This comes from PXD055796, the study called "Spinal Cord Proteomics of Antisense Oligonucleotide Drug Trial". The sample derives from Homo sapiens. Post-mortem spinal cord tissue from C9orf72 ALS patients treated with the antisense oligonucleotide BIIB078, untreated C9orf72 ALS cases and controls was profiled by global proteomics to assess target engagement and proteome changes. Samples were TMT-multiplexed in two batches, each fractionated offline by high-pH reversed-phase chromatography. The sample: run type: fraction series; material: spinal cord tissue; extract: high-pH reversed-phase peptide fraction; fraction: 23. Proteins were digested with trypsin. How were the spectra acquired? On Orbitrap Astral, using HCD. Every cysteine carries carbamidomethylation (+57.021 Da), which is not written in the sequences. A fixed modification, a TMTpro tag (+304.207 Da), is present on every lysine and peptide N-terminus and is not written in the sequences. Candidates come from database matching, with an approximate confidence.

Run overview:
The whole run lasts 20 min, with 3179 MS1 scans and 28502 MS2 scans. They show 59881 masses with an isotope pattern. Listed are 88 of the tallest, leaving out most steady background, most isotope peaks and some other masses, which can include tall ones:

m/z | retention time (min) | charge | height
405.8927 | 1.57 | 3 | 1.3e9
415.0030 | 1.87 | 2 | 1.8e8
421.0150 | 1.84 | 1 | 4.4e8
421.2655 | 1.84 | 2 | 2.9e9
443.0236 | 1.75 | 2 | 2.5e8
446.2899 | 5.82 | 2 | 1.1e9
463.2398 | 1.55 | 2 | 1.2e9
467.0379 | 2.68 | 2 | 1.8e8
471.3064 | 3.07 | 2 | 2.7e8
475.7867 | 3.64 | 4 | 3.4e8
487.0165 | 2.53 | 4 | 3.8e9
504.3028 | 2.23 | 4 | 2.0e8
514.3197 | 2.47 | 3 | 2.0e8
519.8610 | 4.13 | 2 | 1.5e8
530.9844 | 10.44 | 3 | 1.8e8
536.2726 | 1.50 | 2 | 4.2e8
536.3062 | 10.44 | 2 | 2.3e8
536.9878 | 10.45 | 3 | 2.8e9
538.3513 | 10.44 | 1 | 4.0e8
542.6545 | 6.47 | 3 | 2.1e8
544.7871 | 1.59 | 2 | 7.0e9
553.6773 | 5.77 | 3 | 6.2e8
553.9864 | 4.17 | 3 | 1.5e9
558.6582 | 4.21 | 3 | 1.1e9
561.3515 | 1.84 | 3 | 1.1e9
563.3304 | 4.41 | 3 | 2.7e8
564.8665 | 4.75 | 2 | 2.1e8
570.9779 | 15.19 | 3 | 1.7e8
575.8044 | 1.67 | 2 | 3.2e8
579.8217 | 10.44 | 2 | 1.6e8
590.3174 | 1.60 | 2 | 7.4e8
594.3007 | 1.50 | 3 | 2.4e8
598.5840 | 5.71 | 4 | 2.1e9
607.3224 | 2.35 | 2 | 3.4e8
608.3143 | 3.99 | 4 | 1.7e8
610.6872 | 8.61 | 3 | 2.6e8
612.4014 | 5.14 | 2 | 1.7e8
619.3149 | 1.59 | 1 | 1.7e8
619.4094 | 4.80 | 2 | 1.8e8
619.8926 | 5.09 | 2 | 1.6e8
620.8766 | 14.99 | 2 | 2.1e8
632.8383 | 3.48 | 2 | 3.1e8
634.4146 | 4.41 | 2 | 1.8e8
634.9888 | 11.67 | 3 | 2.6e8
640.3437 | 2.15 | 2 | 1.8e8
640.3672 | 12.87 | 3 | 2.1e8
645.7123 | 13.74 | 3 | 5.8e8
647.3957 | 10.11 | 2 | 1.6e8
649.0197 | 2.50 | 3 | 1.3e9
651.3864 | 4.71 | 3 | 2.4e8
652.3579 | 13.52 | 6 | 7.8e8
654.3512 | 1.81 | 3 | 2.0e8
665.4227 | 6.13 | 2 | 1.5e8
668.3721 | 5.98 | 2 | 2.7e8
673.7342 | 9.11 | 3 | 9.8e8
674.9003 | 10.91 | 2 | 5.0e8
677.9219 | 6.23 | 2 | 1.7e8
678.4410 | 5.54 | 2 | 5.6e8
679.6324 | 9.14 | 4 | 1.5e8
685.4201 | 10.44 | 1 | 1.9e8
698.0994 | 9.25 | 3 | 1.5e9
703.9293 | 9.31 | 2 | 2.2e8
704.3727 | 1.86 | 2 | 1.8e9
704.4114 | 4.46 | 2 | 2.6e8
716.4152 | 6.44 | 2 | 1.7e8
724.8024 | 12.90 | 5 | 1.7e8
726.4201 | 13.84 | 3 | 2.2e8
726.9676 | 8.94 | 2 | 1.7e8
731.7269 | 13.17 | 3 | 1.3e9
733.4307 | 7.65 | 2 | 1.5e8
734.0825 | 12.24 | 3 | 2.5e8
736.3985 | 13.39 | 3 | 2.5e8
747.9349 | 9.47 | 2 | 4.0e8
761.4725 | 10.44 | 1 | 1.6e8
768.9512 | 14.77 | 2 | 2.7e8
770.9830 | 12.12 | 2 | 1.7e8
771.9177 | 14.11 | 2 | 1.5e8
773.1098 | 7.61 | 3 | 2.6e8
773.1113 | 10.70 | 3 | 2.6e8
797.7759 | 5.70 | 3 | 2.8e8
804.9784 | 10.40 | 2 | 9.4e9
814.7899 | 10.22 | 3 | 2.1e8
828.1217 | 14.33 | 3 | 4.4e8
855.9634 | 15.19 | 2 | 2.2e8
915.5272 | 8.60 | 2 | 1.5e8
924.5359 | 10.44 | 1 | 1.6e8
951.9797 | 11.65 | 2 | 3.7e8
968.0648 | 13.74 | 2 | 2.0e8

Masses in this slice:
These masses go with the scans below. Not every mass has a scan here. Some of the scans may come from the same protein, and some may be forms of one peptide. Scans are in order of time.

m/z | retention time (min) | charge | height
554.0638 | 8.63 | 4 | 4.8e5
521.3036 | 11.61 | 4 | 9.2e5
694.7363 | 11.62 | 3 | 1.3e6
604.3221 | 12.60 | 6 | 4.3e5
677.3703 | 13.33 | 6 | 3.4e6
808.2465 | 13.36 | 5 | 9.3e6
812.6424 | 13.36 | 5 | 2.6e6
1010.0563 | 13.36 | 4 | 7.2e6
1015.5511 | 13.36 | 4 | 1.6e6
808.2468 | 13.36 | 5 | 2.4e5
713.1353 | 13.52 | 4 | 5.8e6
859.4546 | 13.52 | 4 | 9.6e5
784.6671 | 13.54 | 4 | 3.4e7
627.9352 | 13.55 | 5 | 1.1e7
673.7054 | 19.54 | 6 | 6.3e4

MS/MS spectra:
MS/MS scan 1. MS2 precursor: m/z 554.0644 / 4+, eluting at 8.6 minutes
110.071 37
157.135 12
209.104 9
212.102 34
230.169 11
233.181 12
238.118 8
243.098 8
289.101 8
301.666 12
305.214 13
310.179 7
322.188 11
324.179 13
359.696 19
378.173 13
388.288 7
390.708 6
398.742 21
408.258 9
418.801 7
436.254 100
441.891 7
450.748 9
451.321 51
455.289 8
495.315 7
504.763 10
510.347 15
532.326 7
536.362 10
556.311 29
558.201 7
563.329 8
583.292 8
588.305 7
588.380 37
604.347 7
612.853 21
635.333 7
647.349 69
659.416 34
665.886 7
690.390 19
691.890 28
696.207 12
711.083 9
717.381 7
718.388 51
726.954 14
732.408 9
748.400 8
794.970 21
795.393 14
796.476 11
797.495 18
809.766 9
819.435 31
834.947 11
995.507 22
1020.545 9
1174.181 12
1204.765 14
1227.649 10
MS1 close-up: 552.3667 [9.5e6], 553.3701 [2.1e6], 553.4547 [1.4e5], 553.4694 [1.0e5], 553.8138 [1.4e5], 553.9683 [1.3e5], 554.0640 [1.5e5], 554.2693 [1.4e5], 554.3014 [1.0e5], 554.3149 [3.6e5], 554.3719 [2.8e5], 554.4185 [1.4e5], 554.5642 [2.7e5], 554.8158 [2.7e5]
Sequence: MPNALSALSDLHAHK
Assignment confidence: firm
Ion assignments: {"imm. H": 110.071, "int. HA": 209.104, "int. PN": 212.102, "intact tag": 305.214, "int. LHA": 322.188, "y4++": 398.742, "a1+": 408.258, "b1+": 436.254, "y1+": 451.321, "y5++": 455.289, "y7++": 556.311, "y2+": 588.380, "y8-NH3++": 604.347, "y8++": 612.853, "b3+": 647.349, "y3+": 659.416, "a4+": 690.390, "y10++": 691.890, "b4+": 718.388, "y4+": 796.476}

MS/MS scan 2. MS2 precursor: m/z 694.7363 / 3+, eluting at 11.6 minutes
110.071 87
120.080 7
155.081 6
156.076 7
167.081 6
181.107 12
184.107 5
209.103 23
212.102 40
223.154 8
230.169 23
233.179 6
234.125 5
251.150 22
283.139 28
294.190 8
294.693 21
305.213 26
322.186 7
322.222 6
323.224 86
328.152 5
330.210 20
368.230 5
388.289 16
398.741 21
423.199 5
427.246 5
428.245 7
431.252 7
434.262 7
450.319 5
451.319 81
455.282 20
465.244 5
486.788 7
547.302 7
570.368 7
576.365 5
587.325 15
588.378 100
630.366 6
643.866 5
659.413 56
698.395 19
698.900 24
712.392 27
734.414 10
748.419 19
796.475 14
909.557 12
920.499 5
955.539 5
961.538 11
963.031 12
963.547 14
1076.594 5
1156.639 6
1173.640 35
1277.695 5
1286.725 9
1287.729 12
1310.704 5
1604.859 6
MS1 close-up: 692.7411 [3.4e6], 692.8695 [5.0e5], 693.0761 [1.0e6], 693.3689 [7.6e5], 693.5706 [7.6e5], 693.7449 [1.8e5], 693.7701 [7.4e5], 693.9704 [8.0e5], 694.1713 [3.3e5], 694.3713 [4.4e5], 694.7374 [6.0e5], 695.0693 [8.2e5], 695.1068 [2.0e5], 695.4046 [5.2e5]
Against scan 1, this peptide measures about 131.04 Da lighter. Recurring here: scan 1's y1+, y2+, y3+, y4+, y4++ and y5++.
Sequence: PNALSALSDLHAHK
Assignment confidence: good
Ion assignments: {"imm. H": 110.071, "int. HA-CO": 181.107, "int. HA": 209.103, "int. LH-CO": 223.154, "int. LH": 251.150, "y2++": 294.693, "intact tag": 305.213, "int. LHA": 322.186, "y3++": 330.210, "y4++": 398.741, "y1+": 451.319, "y5++": 455.282, "y7-H2O++": 547.302, "y2-H2O+": 570.368, "y2+": 588.378, "y3+": 659.413, "b11++": 712.392, "y4+": 796.475, "y5+": 909.557, "b9+": 1173.640, "b10+": 1286.725, "b10+ iso1": 1287.729}

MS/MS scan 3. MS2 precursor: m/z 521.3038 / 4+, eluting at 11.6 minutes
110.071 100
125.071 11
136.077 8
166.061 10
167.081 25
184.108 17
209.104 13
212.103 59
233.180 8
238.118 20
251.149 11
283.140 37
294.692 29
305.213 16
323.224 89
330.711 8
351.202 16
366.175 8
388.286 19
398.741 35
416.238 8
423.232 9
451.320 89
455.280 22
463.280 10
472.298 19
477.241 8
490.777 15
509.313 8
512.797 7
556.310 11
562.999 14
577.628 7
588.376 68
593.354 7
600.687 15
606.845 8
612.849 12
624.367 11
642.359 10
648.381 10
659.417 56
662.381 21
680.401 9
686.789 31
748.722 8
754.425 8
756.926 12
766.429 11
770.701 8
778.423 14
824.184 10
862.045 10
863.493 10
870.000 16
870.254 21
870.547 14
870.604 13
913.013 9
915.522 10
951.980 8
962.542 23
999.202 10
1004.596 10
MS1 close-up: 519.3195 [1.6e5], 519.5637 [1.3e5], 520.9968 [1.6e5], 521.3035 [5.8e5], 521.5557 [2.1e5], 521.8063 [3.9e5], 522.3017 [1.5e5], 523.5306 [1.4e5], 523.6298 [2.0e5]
Same neutral mass as scan 2, at another charge and at about the same time. Shared peaks include that scan's y1+, y2+, y2++, y3+, y4++ and y5++.
Sequence: PNALSALSDLHAHK
Assignment confidence: firm
Ion assignments: {"imm. H": 110.071, "y2++": 294.692, "intact tag": 305.213, "int. DLH": 366.175, "y4++": 398.741, "y1+": 451.320, "y5++": 455.280, "y6++": 512.797, "y7++": 556.310, "y2+": 588.376, "y8++": 612.849, "y9++": 648.381, "y3+": 659.417}

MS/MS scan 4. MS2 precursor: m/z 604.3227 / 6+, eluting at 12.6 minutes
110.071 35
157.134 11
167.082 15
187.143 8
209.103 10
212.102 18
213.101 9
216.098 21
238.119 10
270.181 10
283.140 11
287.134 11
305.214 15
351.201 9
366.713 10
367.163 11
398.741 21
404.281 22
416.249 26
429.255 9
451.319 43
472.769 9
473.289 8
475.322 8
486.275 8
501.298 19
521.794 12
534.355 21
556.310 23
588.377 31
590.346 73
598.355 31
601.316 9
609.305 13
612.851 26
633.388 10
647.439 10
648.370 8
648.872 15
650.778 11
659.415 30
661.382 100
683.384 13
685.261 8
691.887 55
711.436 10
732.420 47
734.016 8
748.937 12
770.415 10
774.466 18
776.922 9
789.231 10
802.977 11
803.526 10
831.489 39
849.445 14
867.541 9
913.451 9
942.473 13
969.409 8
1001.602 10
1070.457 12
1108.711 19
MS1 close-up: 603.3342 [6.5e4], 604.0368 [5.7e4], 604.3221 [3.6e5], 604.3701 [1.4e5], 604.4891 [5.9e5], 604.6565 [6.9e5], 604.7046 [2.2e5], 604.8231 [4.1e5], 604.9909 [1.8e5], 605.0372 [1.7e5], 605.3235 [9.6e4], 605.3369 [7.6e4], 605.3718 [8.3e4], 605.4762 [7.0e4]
Compared with scan 1, this peptide measures about 1407.66 Da heavier. The peaks in common include scan 1's y1+, y2+, y3+, y4++, y7++, y8++ and y10++.
Sequence: VADALTNAVAHVDDM[+15.9949]PNALSALSDLHAHK
Assignment confidence: good
Ion assignments: {"imm. H": 110.071, "int. AH": 209.103, "int. PN": 212.102, "int. TN": 216.098, "int. PNA": 283.140, "int. TNA": 287.134, "intact tag": 305.214, "y4++": 398.741, "b1+": 404.281, "y1+": 451.319, "b2+": 475.322, "y7++": 556.310, "y2+": 588.377, "b3+": 590.346, "prec-H2O^6": 601.316, "y8++": 612.851, "a4+": 633.388, "y9++": 648.370, "y3+": 659.415, "b4+": 661.382, "y10++": 691.887, "b5+": 774.466, "b15-H2O++": 913.451}

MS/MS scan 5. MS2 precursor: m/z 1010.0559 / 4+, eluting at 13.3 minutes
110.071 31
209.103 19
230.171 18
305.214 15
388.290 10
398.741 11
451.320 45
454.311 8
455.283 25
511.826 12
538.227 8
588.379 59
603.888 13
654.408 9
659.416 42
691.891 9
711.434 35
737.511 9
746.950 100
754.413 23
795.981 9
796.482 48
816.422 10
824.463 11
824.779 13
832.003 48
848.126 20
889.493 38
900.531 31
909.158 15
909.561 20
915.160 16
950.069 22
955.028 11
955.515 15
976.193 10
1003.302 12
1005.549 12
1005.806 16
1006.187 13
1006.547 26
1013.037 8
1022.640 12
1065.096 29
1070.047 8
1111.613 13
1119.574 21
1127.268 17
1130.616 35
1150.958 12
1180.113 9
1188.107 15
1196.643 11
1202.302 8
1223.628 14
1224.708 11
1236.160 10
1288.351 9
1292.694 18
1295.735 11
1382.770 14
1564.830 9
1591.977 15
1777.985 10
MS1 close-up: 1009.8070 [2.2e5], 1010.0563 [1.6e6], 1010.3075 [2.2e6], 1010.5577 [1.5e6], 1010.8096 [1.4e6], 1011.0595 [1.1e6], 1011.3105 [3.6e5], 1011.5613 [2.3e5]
Relative to scan 1, the neutral mass is about 1823.97 Da heavier. Recurring here: that scan's y1+, y2+, y3+, y4+, y4++, y5++ and y10++.
Sequence: KVADALTNAVAHVDDMPNALSALSDLHAHK
Assignment confidence: firm
Ion assignments: {"imm. H": 110.071, "int. AH": 209.103, "intact tag": 305.214, "y4++": 398.741, "y1+": 451.320, "b3++": 454.311, "y5++": 455.283, "b4++": 511.826, "y2+": 588.379, "b6++": 603.888, "b7++": 654.408, "y3+": 659.416, "y10++": 691.891, "b8++": 711.434, "b1+": 737.511, "b9++": 746.950, "y4+": 796.482, "b11++": 832.003, "b19+++": 848.126, "y14++": 889.493, "b12++": 900.531, "y5+": 909.561, "b13++": 950.069, "y15++": 955.028, "b23+++": 976.193, "prec-H2O++++": 1005.549, "prec-NH3++++": 1005.806, "b4+": 1022.640, "b15++": 1065.096, "y17++": 1070.047, "y7+": 1111.613, "y18++": 1119.574, "b16++": 1130.616, "y19++": 1188.107, "y20++": 1223.628, "y8+": 1224.708, "b18++": 1236.160, "y9+": 1295.735, "y10+": 1382.770, "b25++": 1564.830, "b10+": 1591.977, "y14+": 1777.985}

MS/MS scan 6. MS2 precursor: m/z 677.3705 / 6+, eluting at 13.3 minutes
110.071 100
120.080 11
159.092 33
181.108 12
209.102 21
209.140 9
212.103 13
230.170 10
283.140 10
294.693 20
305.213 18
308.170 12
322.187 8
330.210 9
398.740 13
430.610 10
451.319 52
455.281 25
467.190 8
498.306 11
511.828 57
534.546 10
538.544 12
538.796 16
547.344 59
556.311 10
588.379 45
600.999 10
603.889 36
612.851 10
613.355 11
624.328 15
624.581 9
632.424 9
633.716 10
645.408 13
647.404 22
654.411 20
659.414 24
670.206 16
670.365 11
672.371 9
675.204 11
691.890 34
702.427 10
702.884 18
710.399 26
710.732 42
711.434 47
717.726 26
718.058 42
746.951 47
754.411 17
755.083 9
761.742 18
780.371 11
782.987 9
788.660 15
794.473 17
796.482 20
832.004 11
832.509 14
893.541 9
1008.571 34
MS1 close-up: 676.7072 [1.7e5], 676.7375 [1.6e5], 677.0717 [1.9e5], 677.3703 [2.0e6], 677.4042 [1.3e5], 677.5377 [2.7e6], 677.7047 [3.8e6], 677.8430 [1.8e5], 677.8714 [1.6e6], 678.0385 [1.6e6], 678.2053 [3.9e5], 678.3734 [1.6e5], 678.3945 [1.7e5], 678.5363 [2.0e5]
Relative to scan 5, the neutral mass is about 21.98 Da heavier. Recurring here: scan 5's b9++, b11++, y1+, y2+, y3+, y4++, y5++ and y10++.
Sequence: KVADALTNAVAHVDDMPNALSALSDLHAHK plus a sodium ion in place of a proton (+21.982 Da), site not determined
Assignment confidence: good
Ion assignments: {"imm. H": 110.071, "int. AH-CO": 181.108, "int. AH": 209.102, "int. PN": 212.103, "int. PNA": 283.140, "y2++": 294.693, "intact tag": 305.213, "int. VAH": 308.170, "int. LHA": 322.187, "y3++": 330.210, "y4++": 398.740, "y1+": 451.319, "y5++": 455.281, "b4++": 511.828, "b5++": 547.344, "y7++": 556.311, "y2+": 588.379, "b6++": 603.889, "y8++": 612.851, "y8++ iso1": 613.355, "b13+++": 633.716, "b7-H2O++": 645.408, "b7++": 654.411, "y3+": 659.414, "y10++": 691.890, "b8-H2O++": 702.427, "b8++": 711.434, "b15+++": 717.726, "b15+++ iso1": 718.058, "b9++": 746.951, "b11++": 832.004, "b11++ iso1": 832.509}

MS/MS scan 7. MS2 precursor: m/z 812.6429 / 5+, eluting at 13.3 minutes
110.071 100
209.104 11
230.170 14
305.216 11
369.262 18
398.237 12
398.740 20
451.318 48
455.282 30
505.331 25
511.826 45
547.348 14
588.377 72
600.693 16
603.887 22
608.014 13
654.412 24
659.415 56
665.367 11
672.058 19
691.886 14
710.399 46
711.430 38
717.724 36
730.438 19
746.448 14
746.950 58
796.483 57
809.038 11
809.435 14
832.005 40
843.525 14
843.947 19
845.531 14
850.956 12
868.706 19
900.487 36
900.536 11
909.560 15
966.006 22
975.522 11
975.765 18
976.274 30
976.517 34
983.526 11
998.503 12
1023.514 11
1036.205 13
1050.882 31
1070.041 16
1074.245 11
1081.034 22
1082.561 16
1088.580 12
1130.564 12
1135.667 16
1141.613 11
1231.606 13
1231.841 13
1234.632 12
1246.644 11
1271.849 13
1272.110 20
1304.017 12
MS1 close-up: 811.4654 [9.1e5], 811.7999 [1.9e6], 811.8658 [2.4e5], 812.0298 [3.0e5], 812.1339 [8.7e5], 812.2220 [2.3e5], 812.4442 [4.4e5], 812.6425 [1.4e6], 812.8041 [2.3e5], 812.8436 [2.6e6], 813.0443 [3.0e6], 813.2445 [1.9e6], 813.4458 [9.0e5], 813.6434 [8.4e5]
Same neutral mass as scan 6, in a different charge state and at about the same time. A modification may sit on another residue here, which would move the fragments between the two sites. The peaks in common include that scan's b11++, b15+++, y1+, y2+, y3+, y4++, y5++ and y10++.
Sequence: KVADALTNAVAHVDDMPNALSALSDLHAHK + a sodium ion in place of a proton (+21.982 Da) (site open)
Assignment confidence: good
Ion assignments: {"imm. H": 110.071, "int. AH": 209.104, "intact tag": 305.216, "b1++": 369.262, "y4++": 398.740, "y1+": 451.318, "y5++": 455.282, "b4++": 511.826, "b5++": 547.348, "y2+": 588.377, "b12+++": 600.693, "b6++": 603.887, "b7++": 654.412, "y3+": 659.415, "b14+++": 672.058, "y10++": 691.886, "b8++": 711.430, "b15+++": 717.724, "b9++": 746.950, "y4+": 796.483, "prec-H2O^5": 809.038, "b11++": 832.005, "b12++": 900.536, "y5+": 909.560, "b23+++": 983.526, "y16++": 1023.514, "b25+++": 1050.882, "y17++": 1081.034, "b26+++": 1088.580, "y18++": 1130.564, "b16++": 1141.613, "y20++": 1234.632}

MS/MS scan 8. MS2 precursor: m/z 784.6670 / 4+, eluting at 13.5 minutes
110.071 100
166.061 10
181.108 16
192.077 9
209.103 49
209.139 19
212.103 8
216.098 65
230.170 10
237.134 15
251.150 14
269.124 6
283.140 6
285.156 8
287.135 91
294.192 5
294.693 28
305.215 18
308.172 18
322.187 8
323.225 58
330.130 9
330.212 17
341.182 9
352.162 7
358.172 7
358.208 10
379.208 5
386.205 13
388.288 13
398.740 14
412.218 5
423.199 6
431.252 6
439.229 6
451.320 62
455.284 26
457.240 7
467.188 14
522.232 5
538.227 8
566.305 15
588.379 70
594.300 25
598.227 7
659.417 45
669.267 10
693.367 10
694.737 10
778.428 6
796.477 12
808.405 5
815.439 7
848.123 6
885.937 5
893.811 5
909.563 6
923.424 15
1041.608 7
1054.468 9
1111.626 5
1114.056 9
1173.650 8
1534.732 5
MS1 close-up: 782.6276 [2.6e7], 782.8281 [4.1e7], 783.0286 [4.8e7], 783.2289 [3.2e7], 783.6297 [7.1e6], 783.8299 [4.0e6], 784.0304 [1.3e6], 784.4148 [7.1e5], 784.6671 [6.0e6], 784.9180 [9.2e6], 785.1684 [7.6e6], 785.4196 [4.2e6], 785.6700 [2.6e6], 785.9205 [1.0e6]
Compared with scan 5, this peptide measures about 901.56 Da lighter. Shared peaks include scan 5's y1+, y2+, y3+, y4+, y4++, y5+, y5++ and y7+. Moved by the same mass, divided by the ion's charge: that scan's b25++ to 1114.056 (b19++ here).
Sequence: TNAVAHVDDMPNALSALSDLHAHK
Assignment confidence: good
Ion assignments: {"imm. H": 110.071, "int. PNA": 283.140, "int. NAV": 285.156, "y2++": 294.693, "intact tag": 305.215, "int. VAH": 308.172, "int. LHA": 322.187, "int. VDD": 330.130, "y3++": 330.212, "int. HVD": 352.162, "int. AVAH": 379.208, "int. NALS": 386.205, "y4++": 398.740, "int. AHVD": 423.199, "y1+": 451.320, "y5++": 455.284, "int. HVDD": 467.188, "y2+": 588.379, "y3+": 659.417, "y4+": 796.477, "y5+": 909.563, "y7+": 1111.626, "b19++": 1114.056}

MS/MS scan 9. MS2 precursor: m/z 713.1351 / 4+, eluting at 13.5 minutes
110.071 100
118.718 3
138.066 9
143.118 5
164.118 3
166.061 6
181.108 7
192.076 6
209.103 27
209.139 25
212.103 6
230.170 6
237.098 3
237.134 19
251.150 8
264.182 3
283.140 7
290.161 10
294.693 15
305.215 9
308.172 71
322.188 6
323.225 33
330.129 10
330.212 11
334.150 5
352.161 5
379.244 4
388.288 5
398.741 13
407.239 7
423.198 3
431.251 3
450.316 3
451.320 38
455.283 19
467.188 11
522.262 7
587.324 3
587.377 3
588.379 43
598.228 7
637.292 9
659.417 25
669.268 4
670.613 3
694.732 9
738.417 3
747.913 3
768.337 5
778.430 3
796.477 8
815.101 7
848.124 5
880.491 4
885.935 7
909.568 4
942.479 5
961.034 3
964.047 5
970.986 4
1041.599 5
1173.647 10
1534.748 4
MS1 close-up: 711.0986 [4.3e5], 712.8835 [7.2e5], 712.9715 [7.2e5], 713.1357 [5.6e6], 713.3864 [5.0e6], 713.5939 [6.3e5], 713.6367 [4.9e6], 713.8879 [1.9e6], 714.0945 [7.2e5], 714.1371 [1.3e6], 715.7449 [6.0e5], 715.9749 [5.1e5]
Relative to scan 8, this peptide measures about 286.13 Da lighter. The two peak together, so the shorter may have broken off the longer in the ion source. Shared peaks include that scan's y1+, y2+, y2++, y3+, y3++, y4+, y4++ and y5++. Moved by the same mass, divided by the ion's charge: scan 8's b19++ to 970.986 (b16++ here).
Sequence: VAHVDDMPNALSALSDLHAHK
Assignment confidence: good
Ion assignments: {"imm. H": 110.071, "int. PNA": 283.140, "y2++": 294.693, "intact tag": 305.215, "int. AHV": 308.172, "int. LHA": 322.188, "int. VDD": 330.129, "y3++": 330.212, "int. HVD": 352.161, "y4++": 398.741, "int. AHVD": 423.198, "y1+": 451.320, "y5++": 455.283, "int. HVDD": 467.188, "y2+": 588.379, "y3+": 659.417, "y4+": 796.477, "y14-H2O++": 880.491, "b16++": 970.986}

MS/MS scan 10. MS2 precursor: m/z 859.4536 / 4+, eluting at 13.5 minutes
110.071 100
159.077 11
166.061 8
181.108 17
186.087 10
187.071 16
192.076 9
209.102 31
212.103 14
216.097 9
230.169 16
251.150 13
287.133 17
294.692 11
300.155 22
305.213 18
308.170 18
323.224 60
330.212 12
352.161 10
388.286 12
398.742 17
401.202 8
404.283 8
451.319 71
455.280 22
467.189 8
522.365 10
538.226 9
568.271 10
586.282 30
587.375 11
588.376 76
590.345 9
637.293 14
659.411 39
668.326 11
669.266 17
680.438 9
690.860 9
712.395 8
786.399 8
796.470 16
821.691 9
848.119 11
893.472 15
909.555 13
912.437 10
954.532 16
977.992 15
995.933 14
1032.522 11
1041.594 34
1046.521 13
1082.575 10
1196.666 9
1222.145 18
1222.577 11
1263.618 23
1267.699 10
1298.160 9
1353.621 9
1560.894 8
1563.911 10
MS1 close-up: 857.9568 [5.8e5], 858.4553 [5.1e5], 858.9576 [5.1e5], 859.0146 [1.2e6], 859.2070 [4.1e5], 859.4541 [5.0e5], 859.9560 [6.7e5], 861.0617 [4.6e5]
Relative to scan 8, the neutral mass is about 299.15 Da heavier. The two peak together, so the shorter may have broken off the longer in the ion source. Recurring here: scan 8's y2+, y2++, y3+, y3++, y4+, y4++, y5+ and y5++. Shifted by that mass, divided by the ion's charge: scan 8's b19++ to 1263.618 (b22++ here).
Sequence: DALTNAVAHVDDMPNALSALSDLHAHK
Assignment confidence: tentative
Ion assignments: {"imm. H": 110.071, "int. TNA": 287.133, "y2++": 294.692, "intact tag": 305.213, "int. VAH": 308.170, "y3++": 330.212, "int. HVD": 352.161, "y4++": 398.742, "y1+": 451.319, "y5++": 455.280, "int. HVDD": 467.189, "y2+": 588.376, "y3+": 659.411, "y4+": 796.470, "y5+": 909.555, "b22++": 1263.618}

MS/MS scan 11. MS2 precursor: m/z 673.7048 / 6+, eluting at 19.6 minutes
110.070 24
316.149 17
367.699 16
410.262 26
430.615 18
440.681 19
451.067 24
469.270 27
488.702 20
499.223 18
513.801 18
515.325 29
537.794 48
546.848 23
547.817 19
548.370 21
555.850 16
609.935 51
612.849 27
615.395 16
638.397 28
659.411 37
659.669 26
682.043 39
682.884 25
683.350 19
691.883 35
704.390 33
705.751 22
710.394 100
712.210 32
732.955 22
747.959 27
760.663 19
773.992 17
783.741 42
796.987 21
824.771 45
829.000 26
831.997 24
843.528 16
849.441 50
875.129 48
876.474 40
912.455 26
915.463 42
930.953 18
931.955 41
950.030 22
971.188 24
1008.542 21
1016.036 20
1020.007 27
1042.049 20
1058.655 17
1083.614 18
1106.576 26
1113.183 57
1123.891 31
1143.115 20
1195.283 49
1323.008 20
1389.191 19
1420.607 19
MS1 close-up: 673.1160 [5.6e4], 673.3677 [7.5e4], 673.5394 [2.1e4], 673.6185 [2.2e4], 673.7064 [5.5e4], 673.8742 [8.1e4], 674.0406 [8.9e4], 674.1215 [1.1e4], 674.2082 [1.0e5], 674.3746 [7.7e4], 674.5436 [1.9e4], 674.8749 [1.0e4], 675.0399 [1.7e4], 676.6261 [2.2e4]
The same neutral mass as scan 5, in a different charge state, but 6 min later. The peaks in common include that scan's b11++, y3+ and y10++.
Sequence: KVADALTNAVAHVDDMPNALSALSDLHAHK
Assignment confidence: tentative
Ion assignments: {"imm. H": 110.070, "y8++": 612.849, "y3+": 659.411, "y10-H2O++": 682.884, "y10++": 691.883, "b15+++": 710.394, "b11++": 831.997}

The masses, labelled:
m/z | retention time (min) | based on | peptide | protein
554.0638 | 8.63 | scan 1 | MPNALSALSDLHAHK | HBA1 (or a close relative)
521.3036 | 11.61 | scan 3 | PNALSALSDLHAHK | HBA1 (or a close relative)
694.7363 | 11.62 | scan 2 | PNALSALSDLHAHK | HBA1 (or a close relative)
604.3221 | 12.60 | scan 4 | VADALTNAVAHVDDM[+15.9949]PNALSALSDLHAHK | HBA1 (or a close relative)
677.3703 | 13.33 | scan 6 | KVADALTNAVAHVDDMPNALSALSDLHAHK and a sodium ion in place of a proton (+21.982 Da), position not fixed by the fragments | HBA1 (or a close relative)
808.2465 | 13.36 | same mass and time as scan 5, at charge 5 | KVADALTNAVAHVDDMPNALSALSDLHAHK | HBA1 (or a close relative)
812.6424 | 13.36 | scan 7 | KVADALTNAVAHVDDMPNALSALSDLHAHK, carrying a sodium ion in place of a proton (+21.982 Da) at an undetermined site | HBA1 (or a close relative)
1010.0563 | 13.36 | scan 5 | KVADALTNAVAHVDDMPNALSALSDLHAHK | HBA1 (or a close relative)
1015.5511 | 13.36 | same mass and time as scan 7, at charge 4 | KVADALTNAVAHVDDMPNALSALSDLHAHK with a sodium ion in place of a proton (+21.982 Da); the site is not settled | HBA1 (or a close relative)
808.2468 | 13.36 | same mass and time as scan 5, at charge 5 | KVADALTNAVAHVDDMPNALSALSDLHAHK | HBA1 (or a close relative)
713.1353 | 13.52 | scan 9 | VAHVDDMPNALSALSDLHAHK | HBA1 (or a close relative)
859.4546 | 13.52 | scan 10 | DALTNAVAHVDDMPNALSALSDLHAHK (uncertain) | HBA1 (or a close relative), if the peptide is right
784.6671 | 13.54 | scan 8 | TNAVAHVDDMPNALSALSDLHAHK | HBA1 (or a close relative)
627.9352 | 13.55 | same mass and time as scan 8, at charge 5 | TNAVAHVDDMPNALSALSDLHAHK | HBA1 (or a close relative)
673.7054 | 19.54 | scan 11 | KVADALTNAVAHVDDMPNALSALSDLHAHK (uncertain) | HBA1 (or a close relative), if the peptide is right

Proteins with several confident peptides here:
- Scans 1, 2, 3, 4, 5, 6, 7, 8 and 9: 6 peptides of Hemoglobin subunit alpha (HBA1, P69905). These scans cover residues 62-91 of its 142 residues. Scans 10 and 11 may belong here too.